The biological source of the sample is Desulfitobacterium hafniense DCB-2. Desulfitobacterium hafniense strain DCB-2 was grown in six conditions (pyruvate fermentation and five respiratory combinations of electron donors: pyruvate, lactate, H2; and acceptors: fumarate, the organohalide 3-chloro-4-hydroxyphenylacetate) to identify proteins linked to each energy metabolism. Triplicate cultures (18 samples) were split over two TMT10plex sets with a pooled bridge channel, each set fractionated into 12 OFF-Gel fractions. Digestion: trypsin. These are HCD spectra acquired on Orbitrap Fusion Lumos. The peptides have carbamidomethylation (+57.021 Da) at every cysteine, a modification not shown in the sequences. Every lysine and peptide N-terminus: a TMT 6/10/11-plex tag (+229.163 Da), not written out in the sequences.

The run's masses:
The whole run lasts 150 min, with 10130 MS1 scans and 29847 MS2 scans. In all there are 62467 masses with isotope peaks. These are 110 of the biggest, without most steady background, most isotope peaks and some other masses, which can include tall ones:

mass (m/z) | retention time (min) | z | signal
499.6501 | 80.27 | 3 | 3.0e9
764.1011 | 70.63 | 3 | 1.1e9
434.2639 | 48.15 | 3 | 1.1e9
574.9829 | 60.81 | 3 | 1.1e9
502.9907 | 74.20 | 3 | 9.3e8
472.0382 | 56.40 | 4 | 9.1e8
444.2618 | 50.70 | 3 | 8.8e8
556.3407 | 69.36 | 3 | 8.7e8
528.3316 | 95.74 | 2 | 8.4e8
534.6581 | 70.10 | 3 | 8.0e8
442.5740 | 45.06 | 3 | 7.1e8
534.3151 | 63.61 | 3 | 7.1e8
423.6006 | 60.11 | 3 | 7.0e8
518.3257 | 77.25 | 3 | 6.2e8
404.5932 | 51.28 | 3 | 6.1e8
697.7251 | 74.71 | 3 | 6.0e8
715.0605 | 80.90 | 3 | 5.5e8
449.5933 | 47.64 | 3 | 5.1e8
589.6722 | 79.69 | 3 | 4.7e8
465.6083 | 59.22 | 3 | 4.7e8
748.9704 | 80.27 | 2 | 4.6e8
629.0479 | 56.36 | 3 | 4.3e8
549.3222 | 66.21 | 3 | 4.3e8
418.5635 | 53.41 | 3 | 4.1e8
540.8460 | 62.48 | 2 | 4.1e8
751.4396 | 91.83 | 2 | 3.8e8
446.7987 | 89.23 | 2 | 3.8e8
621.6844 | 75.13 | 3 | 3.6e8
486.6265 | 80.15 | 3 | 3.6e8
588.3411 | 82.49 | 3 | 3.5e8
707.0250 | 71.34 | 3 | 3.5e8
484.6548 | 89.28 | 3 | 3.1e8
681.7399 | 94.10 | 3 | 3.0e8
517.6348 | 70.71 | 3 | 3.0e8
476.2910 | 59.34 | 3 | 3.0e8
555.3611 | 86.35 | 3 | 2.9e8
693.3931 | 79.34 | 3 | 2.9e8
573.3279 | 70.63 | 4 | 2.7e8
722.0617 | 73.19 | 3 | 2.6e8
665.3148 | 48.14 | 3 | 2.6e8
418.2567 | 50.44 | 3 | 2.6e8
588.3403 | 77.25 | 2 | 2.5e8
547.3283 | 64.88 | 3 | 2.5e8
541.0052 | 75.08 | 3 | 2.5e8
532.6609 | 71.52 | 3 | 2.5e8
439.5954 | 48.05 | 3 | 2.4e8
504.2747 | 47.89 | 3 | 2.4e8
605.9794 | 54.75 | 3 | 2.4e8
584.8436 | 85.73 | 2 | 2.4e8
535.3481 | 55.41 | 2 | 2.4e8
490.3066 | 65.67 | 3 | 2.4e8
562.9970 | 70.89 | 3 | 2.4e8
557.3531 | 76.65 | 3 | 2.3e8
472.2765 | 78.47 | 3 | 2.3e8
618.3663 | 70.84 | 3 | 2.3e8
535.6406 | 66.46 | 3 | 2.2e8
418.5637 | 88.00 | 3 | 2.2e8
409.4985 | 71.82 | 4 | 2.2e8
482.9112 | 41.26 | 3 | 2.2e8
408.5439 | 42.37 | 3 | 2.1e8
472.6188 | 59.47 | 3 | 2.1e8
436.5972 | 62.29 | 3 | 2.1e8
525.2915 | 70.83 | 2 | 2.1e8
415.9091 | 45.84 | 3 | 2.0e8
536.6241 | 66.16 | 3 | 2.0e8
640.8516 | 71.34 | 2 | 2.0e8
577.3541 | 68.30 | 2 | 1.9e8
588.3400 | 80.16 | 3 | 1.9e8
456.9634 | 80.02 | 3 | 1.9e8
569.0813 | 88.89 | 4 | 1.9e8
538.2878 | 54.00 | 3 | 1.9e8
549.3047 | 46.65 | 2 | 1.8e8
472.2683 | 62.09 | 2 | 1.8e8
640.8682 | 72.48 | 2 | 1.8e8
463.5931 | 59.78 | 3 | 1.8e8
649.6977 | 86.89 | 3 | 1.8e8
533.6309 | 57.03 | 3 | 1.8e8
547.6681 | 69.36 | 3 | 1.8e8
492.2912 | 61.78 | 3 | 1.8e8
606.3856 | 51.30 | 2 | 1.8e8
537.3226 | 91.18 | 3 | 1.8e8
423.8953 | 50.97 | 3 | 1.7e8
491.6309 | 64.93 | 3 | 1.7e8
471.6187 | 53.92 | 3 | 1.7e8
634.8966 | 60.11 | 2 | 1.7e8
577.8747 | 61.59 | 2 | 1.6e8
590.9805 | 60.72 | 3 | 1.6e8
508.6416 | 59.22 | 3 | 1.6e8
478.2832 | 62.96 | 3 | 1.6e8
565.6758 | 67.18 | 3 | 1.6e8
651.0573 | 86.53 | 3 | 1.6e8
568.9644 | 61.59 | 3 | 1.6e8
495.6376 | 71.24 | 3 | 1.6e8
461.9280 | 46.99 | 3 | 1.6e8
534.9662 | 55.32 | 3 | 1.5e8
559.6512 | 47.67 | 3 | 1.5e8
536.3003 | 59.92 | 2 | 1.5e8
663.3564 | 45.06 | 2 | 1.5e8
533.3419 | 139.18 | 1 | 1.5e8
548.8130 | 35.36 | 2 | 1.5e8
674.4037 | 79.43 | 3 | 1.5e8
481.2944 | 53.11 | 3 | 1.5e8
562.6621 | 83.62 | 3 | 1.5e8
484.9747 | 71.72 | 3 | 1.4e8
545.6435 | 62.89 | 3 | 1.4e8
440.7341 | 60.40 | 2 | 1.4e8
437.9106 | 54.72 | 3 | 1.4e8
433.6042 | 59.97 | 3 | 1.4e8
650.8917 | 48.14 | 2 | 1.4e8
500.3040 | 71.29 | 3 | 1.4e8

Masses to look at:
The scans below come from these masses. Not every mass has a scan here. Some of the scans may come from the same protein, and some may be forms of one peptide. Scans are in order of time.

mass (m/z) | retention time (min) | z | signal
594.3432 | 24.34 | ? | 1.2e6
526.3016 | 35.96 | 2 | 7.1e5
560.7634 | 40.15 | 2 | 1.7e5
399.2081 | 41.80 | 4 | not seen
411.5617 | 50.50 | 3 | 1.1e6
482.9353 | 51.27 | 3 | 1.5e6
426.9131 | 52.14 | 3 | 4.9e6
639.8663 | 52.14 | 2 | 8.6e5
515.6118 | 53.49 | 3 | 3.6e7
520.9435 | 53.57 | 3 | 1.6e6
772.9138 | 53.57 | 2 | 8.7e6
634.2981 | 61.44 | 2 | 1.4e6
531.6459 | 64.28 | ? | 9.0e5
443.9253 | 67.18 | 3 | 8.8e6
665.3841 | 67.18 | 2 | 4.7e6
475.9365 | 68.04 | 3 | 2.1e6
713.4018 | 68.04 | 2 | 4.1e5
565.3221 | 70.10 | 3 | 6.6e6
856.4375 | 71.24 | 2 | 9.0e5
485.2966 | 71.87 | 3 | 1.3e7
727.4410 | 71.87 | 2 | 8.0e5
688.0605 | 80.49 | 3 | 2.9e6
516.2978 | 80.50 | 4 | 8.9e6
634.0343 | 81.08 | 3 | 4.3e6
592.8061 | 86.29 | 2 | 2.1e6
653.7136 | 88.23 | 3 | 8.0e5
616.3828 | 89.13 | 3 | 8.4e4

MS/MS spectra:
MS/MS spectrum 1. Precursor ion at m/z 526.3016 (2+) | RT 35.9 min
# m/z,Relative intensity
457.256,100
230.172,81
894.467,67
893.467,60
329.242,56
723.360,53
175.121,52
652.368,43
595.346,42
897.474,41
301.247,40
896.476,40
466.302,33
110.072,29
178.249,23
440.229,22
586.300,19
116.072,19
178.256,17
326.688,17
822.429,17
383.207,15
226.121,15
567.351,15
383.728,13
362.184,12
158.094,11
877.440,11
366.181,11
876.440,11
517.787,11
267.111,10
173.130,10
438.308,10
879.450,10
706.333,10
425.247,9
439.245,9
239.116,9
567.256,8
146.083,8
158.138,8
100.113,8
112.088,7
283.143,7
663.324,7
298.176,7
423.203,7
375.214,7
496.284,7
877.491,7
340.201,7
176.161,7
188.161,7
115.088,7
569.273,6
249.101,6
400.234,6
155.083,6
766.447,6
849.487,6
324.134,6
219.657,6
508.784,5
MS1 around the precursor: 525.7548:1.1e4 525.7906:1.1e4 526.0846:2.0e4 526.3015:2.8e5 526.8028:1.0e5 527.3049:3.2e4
Fragment annotation:
175.121  y1 +R
400.234  y3 +PQ
457.256  y4 +G
586.300  y5 +E
723.360  y6 +H
362.184  y6^2
329.242  b1 +V
466.302  b2 +H
595.346  b3 +E
652.368  b4 +G
326.688  b4^2
375.214  b5^2 +P
439.245  b6^2 +Q
158.094  y1-NH3
383.207  y3-NH3
440.229  y4-NH3
569.273  y5-NH3
706.333  y6-NH3
301.247  a1
438.308  a2
567.351  a3
517.787  parent-NH3^2
155.083  int(GP)
226.121  int(PQ)
239.116  int(HE-CO)
249.101  int(HE-H2O)
267.111  int(HE)
283.143  int(GPQ)
324.134  int(HEG)
110.072  H immonium
112.088  R-NH3 immonium
230.172  cleaved tag
Rank 1: VHEGPQR
Est. probability: 0.99
Source protein: Peptidase M24 (Dhaf_4587, B8FWU0)

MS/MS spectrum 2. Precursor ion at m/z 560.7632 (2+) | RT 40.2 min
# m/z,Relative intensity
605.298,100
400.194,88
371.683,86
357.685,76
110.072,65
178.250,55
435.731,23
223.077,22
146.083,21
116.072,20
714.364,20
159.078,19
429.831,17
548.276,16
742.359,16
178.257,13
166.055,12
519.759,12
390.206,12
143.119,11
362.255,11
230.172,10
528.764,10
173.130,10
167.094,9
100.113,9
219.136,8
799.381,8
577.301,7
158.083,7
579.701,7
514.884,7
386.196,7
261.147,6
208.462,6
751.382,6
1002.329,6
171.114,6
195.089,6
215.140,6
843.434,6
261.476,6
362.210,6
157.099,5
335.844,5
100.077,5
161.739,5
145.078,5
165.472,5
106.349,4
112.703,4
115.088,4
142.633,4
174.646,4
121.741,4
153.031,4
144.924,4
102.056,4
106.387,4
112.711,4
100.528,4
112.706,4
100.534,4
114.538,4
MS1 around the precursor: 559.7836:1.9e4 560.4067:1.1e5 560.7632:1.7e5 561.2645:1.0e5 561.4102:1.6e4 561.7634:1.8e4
Fragment annotation:
166.055  y1 +M[+15.9949]
223.077  y2 +G
390.206  b1 +C
548.276  b3 +GT
605.298  b4 +G
742.359  b5 +H
371.683  b5^2
799.381  b6 +G
400.194  b6^2
102.056  y1-CH4SO
159.078  y2-CH4SO
362.210  a1
577.301  a4
714.364  a5
528.764  parent-CH4SO^2
157.099  int(GV)
167.094  int(GH-CO)
195.089  int(GH)
110.072  H immonium
230.172  cleaved tag
Rank 1: CGTGHGVGM[+15.9949]
Est. probability: 0.99
Source protein: Peptidase M24 (Dhaf_4587, B8FWU0)

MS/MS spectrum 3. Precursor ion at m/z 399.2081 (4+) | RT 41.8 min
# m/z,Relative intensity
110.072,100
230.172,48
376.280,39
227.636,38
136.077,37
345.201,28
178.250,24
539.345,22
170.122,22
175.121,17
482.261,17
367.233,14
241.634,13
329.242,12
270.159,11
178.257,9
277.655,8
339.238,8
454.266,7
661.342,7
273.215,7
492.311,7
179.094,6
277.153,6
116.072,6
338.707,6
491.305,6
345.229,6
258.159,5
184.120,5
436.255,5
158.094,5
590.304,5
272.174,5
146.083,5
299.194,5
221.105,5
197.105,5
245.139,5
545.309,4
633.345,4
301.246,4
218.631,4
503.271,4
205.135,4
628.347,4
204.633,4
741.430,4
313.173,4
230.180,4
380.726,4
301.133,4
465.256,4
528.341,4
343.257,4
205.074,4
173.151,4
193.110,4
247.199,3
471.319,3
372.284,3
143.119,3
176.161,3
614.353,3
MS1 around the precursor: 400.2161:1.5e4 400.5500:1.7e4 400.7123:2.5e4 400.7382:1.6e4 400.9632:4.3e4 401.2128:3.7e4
Fragment annotation:
376.280  y1 +K
539.345  y2 +Y
338.707  y3^2 +H
345.201  b1 +D
482.261  b2 +H
241.634  b2^2
277.153  b3^2 +A
454.266  a2
301.133  int(HY)
110.072  H immonium
136.077  Y immonium
230.172  cleaved tag
Rank 1: DHAAM[+15.9949]M[+15.9949]HYK
Est. probability: 0.98
Source protein: Peptidase M24 (Dhaf_4587, B8FWU0)

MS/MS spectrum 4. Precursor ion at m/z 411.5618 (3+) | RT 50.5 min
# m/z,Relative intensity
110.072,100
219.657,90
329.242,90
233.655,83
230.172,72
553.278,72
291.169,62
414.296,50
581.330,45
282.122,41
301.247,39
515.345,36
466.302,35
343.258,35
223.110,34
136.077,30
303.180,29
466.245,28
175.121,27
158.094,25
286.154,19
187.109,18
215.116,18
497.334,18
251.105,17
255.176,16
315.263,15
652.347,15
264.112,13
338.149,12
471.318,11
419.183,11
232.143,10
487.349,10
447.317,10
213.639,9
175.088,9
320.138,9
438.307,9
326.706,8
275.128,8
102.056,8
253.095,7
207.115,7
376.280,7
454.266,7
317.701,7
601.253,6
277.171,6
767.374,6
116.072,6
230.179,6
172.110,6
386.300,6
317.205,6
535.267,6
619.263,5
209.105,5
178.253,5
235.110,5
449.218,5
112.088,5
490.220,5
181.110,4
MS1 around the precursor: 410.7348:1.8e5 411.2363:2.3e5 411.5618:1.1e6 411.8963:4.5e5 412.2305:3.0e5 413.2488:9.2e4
Fragment annotation:
175.121  y1 +R
232.143  y2 +G
303.180  y3 +A
466.245  y4 +Y
553.278  y5 +S
652.347  y6 +V
767.374  y7 +D
329.242  b1 +V
466.302  b2 +H
233.655  b2^2
581.330  b3 +D
291.169  b3^2
158.094  y1-NH3
215.116  y2-NH3
286.154  y3-NH3
449.218  y4-NH3
535.267  y5-H2O
301.247  a1
438.307  a2
187.109  int(VS)
207.115  int(YA-CO)
223.110  int(SY-CO)
235.110  int(YA)
251.105  int(SY)
253.095  int(HD)
110.072  H immonium
112.088  R-NH3 immonium
136.077  Y immonium
230.172  cleaved tag
Rank 1: VHDVSYAGR
Est. probability: 0.99
Source protein: Peptidase M24 (Dhaf_4587, B8FWU0)

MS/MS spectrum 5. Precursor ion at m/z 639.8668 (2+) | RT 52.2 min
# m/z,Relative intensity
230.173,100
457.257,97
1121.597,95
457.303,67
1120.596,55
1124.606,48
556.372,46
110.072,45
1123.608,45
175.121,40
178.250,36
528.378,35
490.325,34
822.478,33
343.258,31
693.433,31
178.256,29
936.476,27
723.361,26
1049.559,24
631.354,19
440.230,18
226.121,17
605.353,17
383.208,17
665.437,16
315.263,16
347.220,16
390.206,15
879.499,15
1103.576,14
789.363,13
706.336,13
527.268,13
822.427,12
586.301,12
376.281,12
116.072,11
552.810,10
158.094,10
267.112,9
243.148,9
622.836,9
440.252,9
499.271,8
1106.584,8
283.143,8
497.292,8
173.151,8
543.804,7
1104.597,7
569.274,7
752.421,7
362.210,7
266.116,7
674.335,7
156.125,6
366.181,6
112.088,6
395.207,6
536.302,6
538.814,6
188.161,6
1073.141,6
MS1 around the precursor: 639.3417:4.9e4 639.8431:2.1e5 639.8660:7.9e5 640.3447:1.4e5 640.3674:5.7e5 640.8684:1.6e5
Against scan 1, this peptide measures about 227.13 Da heavier. Recurring here: scan 1's y1, y4, y5 and y6. Shifted by that mass, divided by the ion's charge: scan 1's b1 to 556.372 (b3 here), b2 to 693.433 (b4 here), b3 to 822.478 (b5 here), b4 to 879.499 (b6 here), b4^2 to 440.252 (b6^2 here).
Fragment annotation:
175.121  y1 +R
457.257  y4 +GPQ
586.301  y5 +E
723.361  y6 +H
822.427  y7 +V
936.476  y8 +N
343.258  b1 +L
457.303  b2 +N
556.372  b3 +V
693.433  b4 +H
347.220  b4^2
822.478  b5 +E
879.499  b6 +G
440.252  b6^2
552.810  b8^2 +PQ
158.094  y1-NH3
383.208  y3-NH3
440.230  y4-NH3
569.274  y5-NH3
706.336  y6-NH3
543.804  b8-H2O^2
315.263  a1
528.378  a3
665.437  a4
631.354  parent-NH3^2
226.121  int(PQ)
267.112  int(HE)
283.143  int(GPQ)
366.181  int(VHE)
110.072  H immonium
112.088  R-NH3 immonium
230.173  cleaved tag
Rank 1: LNVHEGPQR
Est. probability: 0.99
Source protein: Peptidase M24 (Dhaf_4587, B8FWU0)

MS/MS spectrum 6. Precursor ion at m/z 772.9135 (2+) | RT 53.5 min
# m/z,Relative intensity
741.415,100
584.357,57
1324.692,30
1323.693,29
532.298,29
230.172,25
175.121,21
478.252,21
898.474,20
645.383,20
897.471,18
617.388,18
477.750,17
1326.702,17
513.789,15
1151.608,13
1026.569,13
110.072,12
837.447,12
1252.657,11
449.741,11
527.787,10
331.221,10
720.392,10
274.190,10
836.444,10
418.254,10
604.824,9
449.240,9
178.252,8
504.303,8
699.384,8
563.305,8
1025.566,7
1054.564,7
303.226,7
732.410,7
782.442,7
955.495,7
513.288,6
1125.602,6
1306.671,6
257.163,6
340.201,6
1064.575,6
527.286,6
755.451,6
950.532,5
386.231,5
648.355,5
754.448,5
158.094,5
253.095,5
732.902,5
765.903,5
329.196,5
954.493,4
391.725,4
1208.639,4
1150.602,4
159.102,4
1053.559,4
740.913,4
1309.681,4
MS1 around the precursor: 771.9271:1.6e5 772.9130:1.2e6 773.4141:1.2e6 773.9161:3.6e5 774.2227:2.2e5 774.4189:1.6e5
Fragment annotation:
175.121  y1 +R
274.190  y2 +V
648.355  y6
331.221  b1 +T
418.254  b2 +S
532.298  b3 +N
645.383  b4 +I
782.442  b5 +H
897.471  b6 +D
449.240  b6^2
954.493  b7 +G
477.750  b7^2
1053.559  b8 +V
527.286  b8^2
158.094  y1-NH3
257.163  y2-NH3
584.357  y6-CH4SO
699.384  y7-CH4SO
836.444  y8-CH4SO
1150.602  y11-CH4SO
303.226  a1
504.303  a3
617.388  a4
754.448  a5
1025.566  a8
740.913  parent-CH4SO^2
110.072  H immonium
230.172  cleaved tag
478.252  b7^2 iso1
898.474  b6 iso1
Rank 1: TSNIHDGVAM[+15.9949]VR
Est. probability: 0.99
Source protein: Peptidase M24 (Dhaf_4587, B8FWU0)

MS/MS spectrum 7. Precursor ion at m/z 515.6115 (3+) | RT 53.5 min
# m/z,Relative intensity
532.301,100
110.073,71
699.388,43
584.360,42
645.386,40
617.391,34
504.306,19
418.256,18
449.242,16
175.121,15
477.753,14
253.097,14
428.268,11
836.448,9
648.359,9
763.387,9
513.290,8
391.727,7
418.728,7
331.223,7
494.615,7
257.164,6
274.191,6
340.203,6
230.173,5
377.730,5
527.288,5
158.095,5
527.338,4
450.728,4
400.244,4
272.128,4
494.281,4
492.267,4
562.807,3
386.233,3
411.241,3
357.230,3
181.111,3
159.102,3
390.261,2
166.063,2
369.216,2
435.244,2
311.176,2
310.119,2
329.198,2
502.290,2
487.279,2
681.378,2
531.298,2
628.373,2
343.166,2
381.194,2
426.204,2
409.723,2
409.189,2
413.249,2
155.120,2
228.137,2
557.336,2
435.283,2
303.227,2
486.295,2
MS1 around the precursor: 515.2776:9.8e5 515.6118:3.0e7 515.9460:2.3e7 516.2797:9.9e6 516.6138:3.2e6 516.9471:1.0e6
Same neutral mass as scan 6, at another charge and at about the same time. Recurring here: that scan's b3, b4, b6^2, b7^2, b8^2, y1, y2 and y6.
Fragment annotation:
175.121  y1 +R
274.191  y2 +V
492.267  y4 +AM[+15.9949]
648.359  y6 +GV
763.387  y7 +D
450.728  y8^2 +H
331.223  b1 +T
418.256  b2 +S
532.301  b3 +N
645.386  b4 +I
391.727  b5^2 +H
449.242  b6^2 +D
477.753  b7^2 +G
527.288  b8^2 +V
562.807  b9^2 +A
158.095  y1-NH3
257.164  y2-NH3
357.230  y3-CH4SO
428.268  y4-CH4SO
527.338  y5-CH4SO
584.360  y6-CH4SO
699.388  y7-CH4SO
836.448  y8-CH4SO
418.728  y8-CH4SO^2
400.244  b2-H2O
303.227  a1
390.261  a2
504.306  a3
617.391  a4
494.281  parent-CH4SO^3
228.137  int(NI)
253.097  int(HD)
272.128  int(DGV)
310.119  int(HDG)
343.166  int(DGVA)
409.189  int(HDGV)
110.073  H immonium
230.173  cleaved tag
Rank 1: TSNIHDGVAM[+15.9949]VR
Est. probability: 0.99
Source protein: Peptidase M24 (Dhaf_4587, B8FWU0)

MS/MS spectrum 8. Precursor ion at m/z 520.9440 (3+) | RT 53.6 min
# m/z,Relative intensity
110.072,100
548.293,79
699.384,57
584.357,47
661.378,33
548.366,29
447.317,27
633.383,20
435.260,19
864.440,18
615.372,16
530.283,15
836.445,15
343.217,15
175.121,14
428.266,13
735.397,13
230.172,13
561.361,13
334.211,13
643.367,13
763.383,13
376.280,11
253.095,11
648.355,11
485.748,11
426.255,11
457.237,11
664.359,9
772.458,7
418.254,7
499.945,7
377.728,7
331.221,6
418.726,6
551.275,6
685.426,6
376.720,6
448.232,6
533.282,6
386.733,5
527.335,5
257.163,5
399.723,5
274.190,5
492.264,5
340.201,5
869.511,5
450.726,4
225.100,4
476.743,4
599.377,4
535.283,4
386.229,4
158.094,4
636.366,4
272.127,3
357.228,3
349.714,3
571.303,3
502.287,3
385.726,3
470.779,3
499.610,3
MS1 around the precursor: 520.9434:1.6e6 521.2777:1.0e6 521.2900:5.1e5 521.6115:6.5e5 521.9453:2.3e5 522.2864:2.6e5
Fragment annotation: none
Rank 1: unknown

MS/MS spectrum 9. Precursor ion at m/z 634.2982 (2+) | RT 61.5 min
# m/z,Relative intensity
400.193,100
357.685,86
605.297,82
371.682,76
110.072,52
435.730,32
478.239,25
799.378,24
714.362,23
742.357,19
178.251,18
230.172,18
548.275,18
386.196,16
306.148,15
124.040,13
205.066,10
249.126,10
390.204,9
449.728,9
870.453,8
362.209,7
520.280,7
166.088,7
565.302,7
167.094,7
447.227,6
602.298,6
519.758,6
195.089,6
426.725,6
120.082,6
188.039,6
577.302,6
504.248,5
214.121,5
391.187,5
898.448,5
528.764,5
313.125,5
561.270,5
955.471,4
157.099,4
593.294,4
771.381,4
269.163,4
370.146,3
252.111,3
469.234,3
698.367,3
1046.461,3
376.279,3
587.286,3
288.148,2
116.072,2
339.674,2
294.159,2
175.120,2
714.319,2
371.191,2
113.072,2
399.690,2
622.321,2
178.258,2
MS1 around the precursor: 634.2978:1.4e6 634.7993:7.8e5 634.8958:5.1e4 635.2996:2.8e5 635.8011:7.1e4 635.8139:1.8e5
Compared with scan 2, this peptide measures about 147.07 Da heavier. Recurring here: that scan's b1, b3, b4, b5, b5^2, b6 and b6^2. Moved by the same mass: scan 2's y1 to 313.125 (y2 here), y2 to 370.146 (y3 here).
Fragment annotation:
166.088  y1 +F
313.125  y2 +M[+15.9949]
370.146  y3 +G
390.204  b1 +C
447.227  b2 +G
548.275  b3 +T
605.297  b4 +G
742.357  b5 +H
371.682  b5^2
799.378  b6 +G
400.193  b6^2
898.448  b7 +V
449.728  b7^2
955.471  b8 +G
478.239  b8^2
249.126  y2-CH4SO
306.148  y3-CH4SO
587.286  b4-H2O
391.187  b6-H2O^2
469.234  b8-H2O^2
362.209  a1
520.280  a3
577.302  a4
714.362  a5
771.381  a6
870.453  a7
602.298  parent-CH4SO^2
157.099  int(GV)
167.094  int(GH-CO)
195.089  int(GH)
205.066  int(GM[+15.9949])
214.121  int(GVG)
252.111  int(GHG)
294.159  int(HGV)
110.072  H immonium
120.082  F immonium
230.172  cleaved tag
Rank 1: CGTGHGVGM[+15.9949]F
Est. probability: 0.99
Source protein: Peptidase M24 (Dhaf_4587, B8FWU0)

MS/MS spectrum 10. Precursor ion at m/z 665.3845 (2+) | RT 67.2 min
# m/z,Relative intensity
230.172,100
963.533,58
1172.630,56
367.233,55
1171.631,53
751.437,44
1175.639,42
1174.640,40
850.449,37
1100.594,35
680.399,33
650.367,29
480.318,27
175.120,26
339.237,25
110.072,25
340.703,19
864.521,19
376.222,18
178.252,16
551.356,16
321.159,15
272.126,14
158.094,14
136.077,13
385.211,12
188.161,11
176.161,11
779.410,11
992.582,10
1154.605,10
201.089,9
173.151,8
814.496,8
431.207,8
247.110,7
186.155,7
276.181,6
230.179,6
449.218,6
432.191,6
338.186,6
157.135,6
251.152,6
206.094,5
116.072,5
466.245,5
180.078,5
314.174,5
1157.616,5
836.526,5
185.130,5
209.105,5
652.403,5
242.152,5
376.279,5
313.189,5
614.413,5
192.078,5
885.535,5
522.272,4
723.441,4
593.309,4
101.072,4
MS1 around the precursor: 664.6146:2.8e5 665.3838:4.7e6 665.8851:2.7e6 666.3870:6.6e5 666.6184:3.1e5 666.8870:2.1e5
Fragment annotation:
175.120  y1 +R
338.186  y2 +Y
466.245  y3 +Q
650.367  y5 +AL
779.410  y6 +E
850.449  y7 +A
963.533  y8 +L
367.233  b1 +H
480.318  b2 +L
551.356  b3 +A
680.399  b4 +E
340.703  b4^2
751.437  b5 +A
376.222  b5^2
864.521  b6 +L
992.582  b7 +Q
158.094  y1-NH3
321.159  y2-NH3
449.218  y3-NH3
339.237  a1
652.403  a4
723.441  a5
836.526  a6
157.135  int(LA-CO)
185.130  int(LA)
201.089  int(AE)
242.152  int(LQ)
272.126  int(AEA)
313.189  int(ALQ)
314.174  int(LAE)
385.211  int(LAEA)
101.072  Q immonium
110.072  H immonium
136.077  Y immonium
230.172  cleaved tag
Rank 1: HLAEALQYR
Est. probability: 0.99
Source protein: Mg chelatase, subunit ChlI (Dhaf_3733, B8FRI9)

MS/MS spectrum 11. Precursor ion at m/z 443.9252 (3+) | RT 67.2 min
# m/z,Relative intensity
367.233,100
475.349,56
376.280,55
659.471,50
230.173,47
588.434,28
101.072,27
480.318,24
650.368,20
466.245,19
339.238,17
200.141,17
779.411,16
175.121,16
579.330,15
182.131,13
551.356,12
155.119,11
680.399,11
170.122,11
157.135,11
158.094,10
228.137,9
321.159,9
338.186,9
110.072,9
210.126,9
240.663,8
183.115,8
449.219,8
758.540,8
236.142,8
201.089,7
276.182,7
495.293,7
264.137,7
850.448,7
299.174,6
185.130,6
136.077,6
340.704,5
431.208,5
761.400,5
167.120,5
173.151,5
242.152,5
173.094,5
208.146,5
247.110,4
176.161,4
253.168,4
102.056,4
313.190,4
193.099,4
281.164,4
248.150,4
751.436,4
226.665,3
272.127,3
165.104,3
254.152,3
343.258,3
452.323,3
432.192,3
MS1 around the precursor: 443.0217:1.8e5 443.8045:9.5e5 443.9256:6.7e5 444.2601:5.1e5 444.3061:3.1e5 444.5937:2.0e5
Same neutral mass as scan 10, in a different charge state and at about the same time. The peaks in common include that scan's b4^2, b5, y1, y2, y3, y5, y6 and y7.
Fragment annotation:
175.121  y1 +R
338.186  y2 +Y
466.245  y3 +Q
579.330  y4 +L
650.368  y5 +A
779.411  y6 +E
850.448  y7 +A
367.233  b1 +H
480.318  b2 +L
240.663  b2^2
551.356  b3 +A
276.182  b3^2
680.399  b4 +E
340.704  b4^2
751.436  b5 +A
158.094  y1-NH3
321.159  y2-NH3
449.219  y3-NH3
761.400  y6-H2O
339.238  a1
452.323  a2
157.135  int(LA-CO)
173.094  int(AE-CO)
185.130  int(LA)
201.089  int(AE)
242.152  int(LQ)
272.127  int(AEA)
313.190  int(ALQ)
101.072  Q immonium
102.056  E immonium
110.072  H immonium
136.077  Y immonium
230.173  cleaved tag
Rank 1: HLAEALQYR
Est. probability: 0.99
Source protein: Mg chelatase, subunit ChlI (Dhaf_3733, B8FRI9)

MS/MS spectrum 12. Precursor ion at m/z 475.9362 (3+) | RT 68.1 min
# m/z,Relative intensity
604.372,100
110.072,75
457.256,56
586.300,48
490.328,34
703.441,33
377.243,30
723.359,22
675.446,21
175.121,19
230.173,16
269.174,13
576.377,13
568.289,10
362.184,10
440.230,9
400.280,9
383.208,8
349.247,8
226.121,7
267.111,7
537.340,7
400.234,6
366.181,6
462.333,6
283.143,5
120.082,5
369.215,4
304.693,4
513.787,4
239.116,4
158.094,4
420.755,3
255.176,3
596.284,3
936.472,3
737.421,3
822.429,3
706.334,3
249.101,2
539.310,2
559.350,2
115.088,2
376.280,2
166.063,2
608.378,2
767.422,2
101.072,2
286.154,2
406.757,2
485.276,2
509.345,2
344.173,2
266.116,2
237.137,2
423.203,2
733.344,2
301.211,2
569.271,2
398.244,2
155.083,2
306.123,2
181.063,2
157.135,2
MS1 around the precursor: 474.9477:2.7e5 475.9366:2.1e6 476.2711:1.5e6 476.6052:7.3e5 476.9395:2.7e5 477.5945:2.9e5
Relative to scan 5, the neutral mass is about 147.07 Da heavier. Shared peaks include scan 5's y1, y4, y5, y6, y7 and y8. Shifted by that mass, divided by the ion's charge: scan 5's b1 to 490.328 (b2 here), b2 to 604.372 (b3 here), b3 to 703.441 (b4 here), b4^2 to 420.755 (b5^2 here), b6^2 to 513.787 (b7^2 here).
Fragment annotation:
175.121  y1 +R
400.234  y3 +PQ
457.256  y4 +G
586.300  y5 +E
723.359  y6 +H
362.184  y6^2
822.429  y7 +V
936.472  y8 +N
377.243  b1 +F
490.328  b2 +L
604.372  b3 +N
703.441  b4 +V
420.755  b5^2 +H
485.276  b6^2 +E
513.787  b7^2 +G
158.094  y1-NH3
286.154  y2-NH3
383.208  y3-NH3
440.230  y4-NH3
568.289  y5-H2O
569.271  y5-NH3
706.334  y6-NH3
349.247  a1
462.333  a2
576.377  a3
675.446  a4
155.083  int(GP)
226.121  int(PQ)
237.137  int(VH)
239.116  int(HE-CO)
249.101  int(HE-H2O)
267.111  int(HE)
283.143  int(GPQ)
366.181  int(VHE)
423.203  int(VHEG)
101.072  Q immonium
110.072  H immonium
120.082  F immonium
230.173  cleaved tag
Rank 1: FLNVHEGPQR
Est. probability: 0.99
Source protein: Peptidase M24 (Dhaf_4587, B8FWU0)

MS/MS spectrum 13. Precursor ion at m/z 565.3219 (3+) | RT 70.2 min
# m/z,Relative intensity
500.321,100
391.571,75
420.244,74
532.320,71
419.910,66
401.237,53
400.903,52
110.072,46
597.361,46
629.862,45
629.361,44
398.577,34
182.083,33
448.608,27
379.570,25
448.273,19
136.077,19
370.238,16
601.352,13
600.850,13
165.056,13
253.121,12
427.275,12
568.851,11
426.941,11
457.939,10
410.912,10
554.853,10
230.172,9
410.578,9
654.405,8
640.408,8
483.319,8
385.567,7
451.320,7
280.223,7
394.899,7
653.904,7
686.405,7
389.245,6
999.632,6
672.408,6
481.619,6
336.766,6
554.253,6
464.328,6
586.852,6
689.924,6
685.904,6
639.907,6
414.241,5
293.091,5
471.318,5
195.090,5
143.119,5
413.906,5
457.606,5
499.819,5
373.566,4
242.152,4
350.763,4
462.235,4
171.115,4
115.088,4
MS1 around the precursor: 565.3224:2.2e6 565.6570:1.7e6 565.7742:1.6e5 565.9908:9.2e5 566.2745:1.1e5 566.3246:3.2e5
Fragment annotation:
182.083  y1 +Y
253.121  y2 +A
350.763  b2^2 +KL
532.320  b5^2 +M[+15.9949]TD
600.850  b6^2 +H
629.361  b7^2 +G
685.904  b8^2 +L
999.632  b5-CH4SO
242.152  int(GLA)
110.072  H immonium
136.077  Y immonium
230.172  cleaved tag
601.352  b6^2 iso1
629.862  b7^2 iso1
686.405  b8^2 iso1
Rank 1: KLM[+15.9949]TDHGLAAY
Est. probability: 0.98
Source protein: Peptidase M24 (Dhaf_4587, B8FWU0)

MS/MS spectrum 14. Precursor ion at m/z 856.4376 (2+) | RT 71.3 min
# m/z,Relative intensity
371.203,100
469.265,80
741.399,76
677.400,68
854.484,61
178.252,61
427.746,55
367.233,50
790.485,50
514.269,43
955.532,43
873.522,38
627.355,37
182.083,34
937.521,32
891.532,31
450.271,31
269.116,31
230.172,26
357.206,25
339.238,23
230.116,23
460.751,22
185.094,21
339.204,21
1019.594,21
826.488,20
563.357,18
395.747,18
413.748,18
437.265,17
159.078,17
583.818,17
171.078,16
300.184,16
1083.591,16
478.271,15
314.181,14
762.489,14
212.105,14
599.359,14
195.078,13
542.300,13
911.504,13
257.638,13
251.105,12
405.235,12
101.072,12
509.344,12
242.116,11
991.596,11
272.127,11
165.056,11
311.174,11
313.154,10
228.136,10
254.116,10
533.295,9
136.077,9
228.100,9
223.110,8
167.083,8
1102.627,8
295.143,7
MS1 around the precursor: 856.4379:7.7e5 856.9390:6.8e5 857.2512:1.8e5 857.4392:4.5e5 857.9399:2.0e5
Fragment annotation:
182.083  y1 +Y
269.116  y2 +S
367.233  b1 +H
514.269  b2 +M[+15.9949]
627.355  b3 +I
741.399  b4 +N
854.484  b5 +L
955.532  b6 +T
478.271  b6^2
1083.591  b7 +Q
542.300  b7^2
251.105  y2-H2O
450.271  b2-CH4SO
563.357  b3-CH4SO
677.400  b4-CH4SO
790.485  b5-CH4SO
891.532  b6-CH4SO
937.521  b6-H2O
469.265  b6-H2O^2
1019.594  b7-CH4SO
533.295  b7-H2O^2
583.818  b8-H2O^2
339.238  a1
599.359  a3
826.488  a5
101.072  Q immonium
136.077  Y immonium
230.172  cleaved tag
Rank 1: HM[+15.9949]INLTQTTSASY
Est. probability: 0.98
Source protein: Orn/Lys/Arg decarboxylase major region (Dhaf_0181, B8FZG6)

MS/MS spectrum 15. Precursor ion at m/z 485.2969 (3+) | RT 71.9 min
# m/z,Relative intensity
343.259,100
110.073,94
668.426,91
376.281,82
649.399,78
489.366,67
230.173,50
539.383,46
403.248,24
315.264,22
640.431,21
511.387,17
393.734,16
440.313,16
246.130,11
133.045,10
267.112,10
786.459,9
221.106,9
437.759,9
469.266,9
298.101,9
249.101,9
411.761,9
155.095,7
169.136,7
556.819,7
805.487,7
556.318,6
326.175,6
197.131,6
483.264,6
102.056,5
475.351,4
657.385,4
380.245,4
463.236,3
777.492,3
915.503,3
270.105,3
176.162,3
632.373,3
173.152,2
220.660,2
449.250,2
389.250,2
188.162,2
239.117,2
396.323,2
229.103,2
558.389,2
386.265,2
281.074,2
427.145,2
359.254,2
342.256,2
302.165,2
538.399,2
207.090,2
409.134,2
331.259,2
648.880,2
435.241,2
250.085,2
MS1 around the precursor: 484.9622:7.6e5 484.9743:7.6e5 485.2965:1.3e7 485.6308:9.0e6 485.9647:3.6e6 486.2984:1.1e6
Fragment annotation:
376.281  y1 +K
489.366  y2 +I
649.399  y3 +C
786.459  y4 +H
393.734  y4^2
915.503  y5 +E
556.318  y7^2 +PV
343.259  b1 +L
440.313  b2 +P
539.383  b3 +V
668.426  b4 +E
805.487  b5 +H
403.248  b5^2
483.264  b6^2 +C
359.254  y1-NH3
632.373  y3-NH3
449.250  y5-H2O^2
315.264  a1
511.387  a3
640.431  a4
777.492  a5
169.136  int(PV-CO)
197.131  int(PV)
239.117  int(EH-CO)
249.101  int(EH-H2O)
267.112  int(EH)
270.105  int(HC-CO)
298.101  int(HC)
326.175  int(PVE)
409.134  int(EHC-H2O)
427.145  int(EHC)
463.236  int(PVEH)
102.056  E immonium
110.073  H immonium
133.045  C(cam) immonium
230.173  cleaved tag
556.819  y7^2 iso1
Rank 1: LPVEHCIK
Est. probability: 0.99
Source protein: Isochorismatase hydrolase (Dhaf_2040, B8FRT9)

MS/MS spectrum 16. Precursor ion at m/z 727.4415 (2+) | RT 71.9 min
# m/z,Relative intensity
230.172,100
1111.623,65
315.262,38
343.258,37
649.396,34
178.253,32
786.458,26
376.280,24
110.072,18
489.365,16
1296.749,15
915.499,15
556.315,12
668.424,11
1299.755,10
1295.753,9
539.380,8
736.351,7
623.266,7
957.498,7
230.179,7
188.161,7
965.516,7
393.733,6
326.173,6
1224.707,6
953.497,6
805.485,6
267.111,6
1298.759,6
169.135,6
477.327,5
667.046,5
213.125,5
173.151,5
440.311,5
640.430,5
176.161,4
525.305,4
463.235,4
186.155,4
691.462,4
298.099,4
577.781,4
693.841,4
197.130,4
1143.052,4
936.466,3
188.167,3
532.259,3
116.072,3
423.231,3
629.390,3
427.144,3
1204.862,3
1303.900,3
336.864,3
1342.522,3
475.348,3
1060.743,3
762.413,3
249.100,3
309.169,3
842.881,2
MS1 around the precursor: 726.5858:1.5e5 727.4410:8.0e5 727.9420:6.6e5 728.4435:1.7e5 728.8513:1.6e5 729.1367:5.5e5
The same neutral mass as scan 15, at another charge and at about the same time. Recurring here: that scan's b5, y1, y2, y3, y4, y4^2, y5 and y7^2.
Fragment annotation:
376.280  y1 +K
489.365  y2 +I
649.396  y3 +C
786.458  y4 +H
393.733  y4^2
915.499  y5 +E
1111.623  y7 +PV
556.315  y7^2
343.258  b1 +L
440.311  b2 +P
539.380  b3 +V
668.424  b4 +E
805.485  b5 +H
965.516  b6 +C
315.262  a1
640.430  a4
169.135  int(PV-CO)
197.130  int(PV)
249.100  int(EH-H2O)
267.111  int(EH)
298.099  int(HC)
326.173  int(PVE)
427.144  int(EHC)
463.235  int(PVEH)
623.266  int(PVEHC)
736.351  int(PVEHCI)
110.072  H immonium
230.172  cleaved tag
Rank 1: LPVEHCIK
Est. probability: 0.99
Source protein: Isochorismatase hydrolase (Dhaf_2040, B8FRT9)

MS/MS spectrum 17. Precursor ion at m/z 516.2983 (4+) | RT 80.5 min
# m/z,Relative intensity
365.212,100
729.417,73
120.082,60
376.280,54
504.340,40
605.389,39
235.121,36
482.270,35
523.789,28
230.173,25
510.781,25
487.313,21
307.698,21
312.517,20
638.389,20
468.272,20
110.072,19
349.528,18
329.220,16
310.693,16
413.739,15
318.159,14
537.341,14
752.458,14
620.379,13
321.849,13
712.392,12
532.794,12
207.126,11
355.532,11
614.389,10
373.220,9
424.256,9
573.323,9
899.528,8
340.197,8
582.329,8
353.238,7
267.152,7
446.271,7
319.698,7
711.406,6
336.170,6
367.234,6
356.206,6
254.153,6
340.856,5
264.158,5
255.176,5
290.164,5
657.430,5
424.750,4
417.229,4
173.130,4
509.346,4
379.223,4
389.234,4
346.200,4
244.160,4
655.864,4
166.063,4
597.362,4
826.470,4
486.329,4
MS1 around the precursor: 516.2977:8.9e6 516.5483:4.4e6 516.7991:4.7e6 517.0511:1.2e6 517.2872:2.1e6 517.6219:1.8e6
Fragment annotation:
376.280  y1 +K
504.340  y2 +Q
605.389  y3 +T
752.458  y4 +F
899.528  y5 +F
614.389  b3 +RLD
307.698  b3^2
729.417  b4 +D
365.212  b4^2
826.470  b5 +P
413.739  b5^2
482.270  b6^2 +H
321.849  b6^3
532.794  b7^2 +T
355.532  b7^3
582.329  b8^2 +V
655.864  b9^2 +F
486.329  y2-H2O
487.313  y2-NH3
244.160  y2-NH3^2
597.362  b3-NH3
711.406  b4-H2O
712.392  b4-NH3
356.206  b4-H2O^2
523.789  b7-H2O^2
573.323  b8-H2O^2
207.126  int(PH-CO)
235.121  int(PH)
318.159  int(PHT-H2O)
336.170  int(PHT)
110.072  H immonium
120.082  F immonium
230.173  cleaved tag
Rank 1: RLDDPHTVFFTQK
Est. probability: 0.99
Source protein: Carboxyl-terminal protease (Dhaf_4427, B8FVN0)

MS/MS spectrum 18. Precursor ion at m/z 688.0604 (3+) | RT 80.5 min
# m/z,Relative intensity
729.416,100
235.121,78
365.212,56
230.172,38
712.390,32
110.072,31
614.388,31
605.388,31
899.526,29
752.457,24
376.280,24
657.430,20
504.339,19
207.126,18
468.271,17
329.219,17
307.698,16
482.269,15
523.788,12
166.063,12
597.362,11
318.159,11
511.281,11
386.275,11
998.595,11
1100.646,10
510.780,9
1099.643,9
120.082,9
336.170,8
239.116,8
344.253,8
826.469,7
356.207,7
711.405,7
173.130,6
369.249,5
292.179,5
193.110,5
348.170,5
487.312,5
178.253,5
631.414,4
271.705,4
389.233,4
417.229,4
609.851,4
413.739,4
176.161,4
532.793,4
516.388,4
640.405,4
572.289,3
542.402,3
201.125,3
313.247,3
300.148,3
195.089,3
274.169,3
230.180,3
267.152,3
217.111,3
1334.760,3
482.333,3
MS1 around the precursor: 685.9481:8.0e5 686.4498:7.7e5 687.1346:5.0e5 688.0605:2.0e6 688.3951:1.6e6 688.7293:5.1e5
The same neutral mass as scan 17, at another charge and at about the same time. The peaks in common include scan 17's b5^2, b6^2, b7^2, y1, y2, y3, y4 and y5.
Fragment annotation:
376.280  y1 +K
504.339  y2 +Q
605.388  y3 +T
752.457  y4 +F
899.526  y5 +F
998.595  y6 +V
1099.643  y7 +T
386.275  b1 +R
614.388  b3 +LD
307.698  b3^2
729.416  b4 +D
365.212  b4^2
826.469  b5 +P
413.739  b5^2
482.269  b6^2 +H
532.793  b7^2 +T
487.312  y2-NH3
609.851  y8-H2O^2
482.333  b2-NH3
597.362  b3-NH3
711.405  b4-H2O
712.390  b4-NH3
356.207  b4-H2O^2
523.788  b7-H2O^2
173.130  int(TV-CO)
201.125  int(TV)
207.126  int(PH-CO)
235.121  int(PH)
239.116  int(HT)
318.159  int(PHT-H2O)
336.170  int(PHT)
110.072  H immonium
120.082  F immonium
230.172  cleaved tag
1100.646  y7 iso1
Rank 1: RLDDPHTVFFTQK
Est. probability: 0.99
Source protein: Carboxyl-terminal protease (Dhaf_4427, B8FVN0)

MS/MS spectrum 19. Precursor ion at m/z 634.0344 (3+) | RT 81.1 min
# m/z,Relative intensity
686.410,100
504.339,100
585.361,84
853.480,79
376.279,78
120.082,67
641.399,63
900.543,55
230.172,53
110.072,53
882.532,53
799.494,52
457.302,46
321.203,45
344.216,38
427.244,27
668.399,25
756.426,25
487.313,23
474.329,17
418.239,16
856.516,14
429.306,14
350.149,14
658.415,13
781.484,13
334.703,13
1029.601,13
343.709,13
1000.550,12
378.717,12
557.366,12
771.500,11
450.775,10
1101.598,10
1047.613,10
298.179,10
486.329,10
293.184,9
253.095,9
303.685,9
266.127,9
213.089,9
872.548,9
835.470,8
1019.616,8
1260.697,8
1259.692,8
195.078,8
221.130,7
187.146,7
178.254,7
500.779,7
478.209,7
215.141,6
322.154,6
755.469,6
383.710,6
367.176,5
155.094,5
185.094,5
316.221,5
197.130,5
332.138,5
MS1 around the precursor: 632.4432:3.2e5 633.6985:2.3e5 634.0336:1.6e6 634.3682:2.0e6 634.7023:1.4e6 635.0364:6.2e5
Fragment annotation:
376.279  y1 +K
504.339  y2 +Q
641.399  y3 +H
321.203  y3^2
756.426  y4 +D
378.717  y4^2
853.480  y5 +P
427.244  y5^2
1000.550  y6 +F
500.779  y6^2
1101.598  y7 +T
344.216  b1 +N
457.302  b2 +L
585.361  b3 +Q
686.410  b4 +T
799.494  b5 +L
900.543  b6 +T
1047.613  b7 +F
1259.692  b9 +PD
486.329  y2-H2O
487.313  y2-NH3
835.470  y5-H2O
418.239  y5-H2O^2
668.399  b4-H2O
781.484  b5-H2O
882.532  b6-H2O
1029.601  b7-H2O
316.221  a1
429.306  a2
557.366  a3
658.415  a4
771.500  a5
872.548  a6
1019.616  a7
185.094  int(PD-CO)
187.146  int(TL-CO)
197.130  int(TL-H2O)
213.089  int(PD)
215.141  int(TL)
253.095  int(DH)
266.127  int(HQ)
350.149  int(PDH)
478.209  int(PDHQ)
110.072  H immonium
120.082  F immonium
230.172  cleaved tag
1260.697  b9 iso1
Rank 1: NLQTLTFPDHQK
Est. probability: 0.99
Source protein: Non-specific serine/threonine protein kinase (Dhaf_2499, B8FUB3)

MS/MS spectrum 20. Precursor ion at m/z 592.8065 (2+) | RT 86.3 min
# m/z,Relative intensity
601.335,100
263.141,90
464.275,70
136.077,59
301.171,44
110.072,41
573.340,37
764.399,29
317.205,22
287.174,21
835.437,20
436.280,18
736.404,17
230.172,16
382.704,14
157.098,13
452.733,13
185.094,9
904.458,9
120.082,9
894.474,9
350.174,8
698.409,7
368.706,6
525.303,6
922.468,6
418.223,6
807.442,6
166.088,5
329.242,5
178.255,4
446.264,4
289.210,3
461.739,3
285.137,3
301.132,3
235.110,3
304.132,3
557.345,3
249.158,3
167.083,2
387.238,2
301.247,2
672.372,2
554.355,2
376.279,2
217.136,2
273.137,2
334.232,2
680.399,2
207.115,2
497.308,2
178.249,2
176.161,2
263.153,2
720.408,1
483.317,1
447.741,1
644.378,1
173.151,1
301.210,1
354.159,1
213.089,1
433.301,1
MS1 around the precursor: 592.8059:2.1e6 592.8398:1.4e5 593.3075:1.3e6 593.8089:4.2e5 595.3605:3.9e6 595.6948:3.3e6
Fragment annotation:
166.088  y1 +F
263.141  y2 +P
350.174  y3 +S
317.205  b1 +S
464.275  b2 +F
601.335  b3 +H
764.399  b4 +Y
382.704  b4^2
835.437  b5 +A
418.223  b5^2
922.468  b6 +S
461.739  b6^2
446.264  b2-H2O
904.458  b6-H2O
452.733  b6-H2O^2
289.210  a1
436.280  a2
573.340  a3
736.404  a4
807.442  a5
894.474  a6
157.098  int(SP-CO)
167.083  int(SP-H2O)
185.094  int(SP)
207.115  int(YA-CO)
235.110  int(YA)
273.137  int(HY-CO)
285.137  int(FH)
301.132  int(HY)
110.072  H immonium
120.082  F immonium
136.077  Y immonium
230.172  cleaved tag
Rank 1: SFHYASPF
Est. probability: 0.99
Source protein: Non-specific serine/threonine protein kinase (Dhaf_2499, B8FUB3)

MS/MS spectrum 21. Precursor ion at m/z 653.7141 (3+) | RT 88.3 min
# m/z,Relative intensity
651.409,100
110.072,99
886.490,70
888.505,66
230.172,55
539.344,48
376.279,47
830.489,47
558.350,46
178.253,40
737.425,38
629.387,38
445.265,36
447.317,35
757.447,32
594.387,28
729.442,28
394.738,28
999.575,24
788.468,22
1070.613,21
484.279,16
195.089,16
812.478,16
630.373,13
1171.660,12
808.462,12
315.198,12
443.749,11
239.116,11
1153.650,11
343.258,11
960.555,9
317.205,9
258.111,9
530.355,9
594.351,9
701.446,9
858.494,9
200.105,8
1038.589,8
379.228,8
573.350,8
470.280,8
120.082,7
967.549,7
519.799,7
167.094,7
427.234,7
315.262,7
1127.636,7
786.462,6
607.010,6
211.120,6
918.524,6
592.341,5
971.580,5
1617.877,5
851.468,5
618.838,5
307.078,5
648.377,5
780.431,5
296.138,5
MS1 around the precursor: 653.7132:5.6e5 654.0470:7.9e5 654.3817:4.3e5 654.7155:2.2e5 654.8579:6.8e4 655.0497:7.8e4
Fragment annotation:
376.279  y1 +K
447.317  y2 +A
594.387  y3 +F
651.409  y4 +G
788.468  y5 +H
394.738  y5^2
960.555  y7 +AT
317.205  b1 +S
445.265  b2 +Q
558.350  b3 +I
629.387  b4 +A
757.447  b5 +Q
886.490  b6 +E
999.575  b7 +L
1070.613  b8 +A
1171.660  b9 +T
1153.650  b9-H2O
530.355  a3
858.494  a6
971.580  a7
167.094  int(HG-CO)
195.089  int(HG)
200.105  int(AQ)
211.120  int(TH-CO)
239.116  int(TH)
258.111  int(QE)
296.138  int(THG)
110.072  H immonium
120.082  F immonium
230.172  cleaved tag
Rank 1: SQIAQELATHGFAK
Est. probability: 0.99
Source protein: Non-specific serine/threonine protein kinase (Dhaf_2499, B8FUB3)

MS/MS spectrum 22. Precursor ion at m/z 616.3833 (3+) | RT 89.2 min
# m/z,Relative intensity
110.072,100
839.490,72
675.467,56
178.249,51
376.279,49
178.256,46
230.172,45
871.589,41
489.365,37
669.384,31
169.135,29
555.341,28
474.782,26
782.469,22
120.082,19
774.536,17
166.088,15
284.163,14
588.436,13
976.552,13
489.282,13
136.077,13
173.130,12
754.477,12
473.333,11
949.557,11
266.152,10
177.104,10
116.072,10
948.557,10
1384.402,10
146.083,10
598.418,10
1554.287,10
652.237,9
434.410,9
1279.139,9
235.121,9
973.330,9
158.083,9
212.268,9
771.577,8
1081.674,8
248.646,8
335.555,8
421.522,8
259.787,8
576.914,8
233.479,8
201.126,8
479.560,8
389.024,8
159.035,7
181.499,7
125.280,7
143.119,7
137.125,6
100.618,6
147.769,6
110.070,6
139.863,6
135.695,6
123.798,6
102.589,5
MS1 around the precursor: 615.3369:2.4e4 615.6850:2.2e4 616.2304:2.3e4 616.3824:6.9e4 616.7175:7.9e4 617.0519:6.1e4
Fragment annotation:
376.279  y1 +K
489.365  y2 +I
588.436  y3 +V
675.467  y4 +S
774.536  y5 +V
871.589  y6 +P
555.341  b3 +PLD
669.384  b4 +N
782.469  b5 +L
839.490  b6 +G
976.552  b7 +H
754.477  a5
948.557  a7
235.121  int(HP)
266.152  int(PVS-H2O)
284.163  int(PVS)
110.072  H immonium
230.172  cleaved tag
949.557  a7 iso1
Rank 1: PLDNLGHPVSVIK
Est. probability: 0.99
Source protein: Orn/Lys/Arg decarboxylase major region (Dhaf_0181, B8FZG6)

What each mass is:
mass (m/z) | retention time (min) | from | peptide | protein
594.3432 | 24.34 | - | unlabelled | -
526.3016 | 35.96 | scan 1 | VHEGPQR | Peptidase M24 (B8FWU0)
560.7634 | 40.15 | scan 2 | CGTGHGVGM[+15.9949] | Peptidase M24 (B8FWU0)
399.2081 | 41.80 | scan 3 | DHAAM[+15.9949]M[+15.9949]HYK | Peptidase M24 (B8FWU0)
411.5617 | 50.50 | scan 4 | VHDVSYAGR | Peptidase M24 (B8FWU0)
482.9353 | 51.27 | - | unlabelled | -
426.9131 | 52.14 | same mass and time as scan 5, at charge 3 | LNVHEGPQR | Peptidase M24 (B8FWU0)
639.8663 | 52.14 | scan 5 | LNVHEGPQR | Peptidase M24 (B8FWU0)
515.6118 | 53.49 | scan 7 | TSNIHDGVAM[+15.9949]VR | Peptidase M24 (B8FWU0)
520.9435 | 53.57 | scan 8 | unlabelled | -
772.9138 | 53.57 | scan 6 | TSNIHDGVAM[+15.9949]VR | Peptidase M24 (B8FWU0)
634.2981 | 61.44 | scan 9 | CGTGHGVGM[+15.9949]F | Peptidase M24 (B8FWU0)
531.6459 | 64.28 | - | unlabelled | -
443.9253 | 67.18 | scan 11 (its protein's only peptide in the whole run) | HLAEALQYR | Mg chelatase, subunit ChlI (B8FRI9) (rests on one peptide)
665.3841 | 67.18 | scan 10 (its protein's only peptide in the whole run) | HLAEALQYR | Mg chelatase, subunit ChlI (B8FRI9) (rests on one peptide)
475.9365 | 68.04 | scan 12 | FLNVHEGPQR | Peptidase M24 (B8FWU0)
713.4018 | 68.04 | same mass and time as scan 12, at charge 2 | FLNVHEGPQR | Peptidase M24 (B8FWU0)
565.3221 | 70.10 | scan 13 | KLM[+15.9949]TDHGLAAY | Peptidase M24 (B8FWU0)
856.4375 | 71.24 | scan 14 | HM[+15.9949]INLTQTTSASY | Orn/Lys/Arg decarboxylase major region (B8FZG6)
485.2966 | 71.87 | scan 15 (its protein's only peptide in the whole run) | LPVEHCIK | Isochorismatase hydrolase (B8FRT9) (rests on one peptide)
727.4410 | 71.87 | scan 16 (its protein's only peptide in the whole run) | LPVEHCIK | Isochorismatase hydrolase (B8FRT9) (rests on one peptide)
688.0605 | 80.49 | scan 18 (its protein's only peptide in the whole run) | RLDDPHTVFFTQK | Carboxyl-terminal protease (B8FVN0) (rests on one peptide)
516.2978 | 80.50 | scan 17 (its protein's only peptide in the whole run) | RLDDPHTVFFTQK | Carboxyl-terminal protease (B8FVN0) (rests on one peptide)
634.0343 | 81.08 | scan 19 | NLQTLTFPDHQK | Non-specific serine/threonine protein kinase (B8FUB3)
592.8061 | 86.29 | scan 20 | SFHYASPF | Non-specific serine/threonine protein kinase (B8FUB3)
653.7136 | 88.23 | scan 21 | SQIAQELATHGFAK | Non-specific serine/threonine protein kinase (B8FUB3)
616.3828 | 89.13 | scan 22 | PLDNLGHPVSVIK | Orn/Lys/Arg decarboxylase major region (B8FZG6)

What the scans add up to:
- Scans 1, 2, 3, 4, 5, 6, 7, 9, 12 and 13: 9 peptides of Peptidase M24 (Dhaf_4587, B8FWU0). These scans cover residues 12-22, 159-167, 312-323, 369-377 and 465-483 of its 590 residues.
- Scans 14 and 22: 2 peptides of Orn/Lys/Arg decarboxylase major region (Dhaf_0181, B8FZG6). These scans cover residues 58-70 and 252-264 of its 483 residues.
- Scans 19, 20 and 21: 3 peptides of Non-specific serine/threonine protein kinase (Dhaf_2499, B8FUB3). These scans cover residues 218-225, 334-345 and 869-882 of its 1082 residues.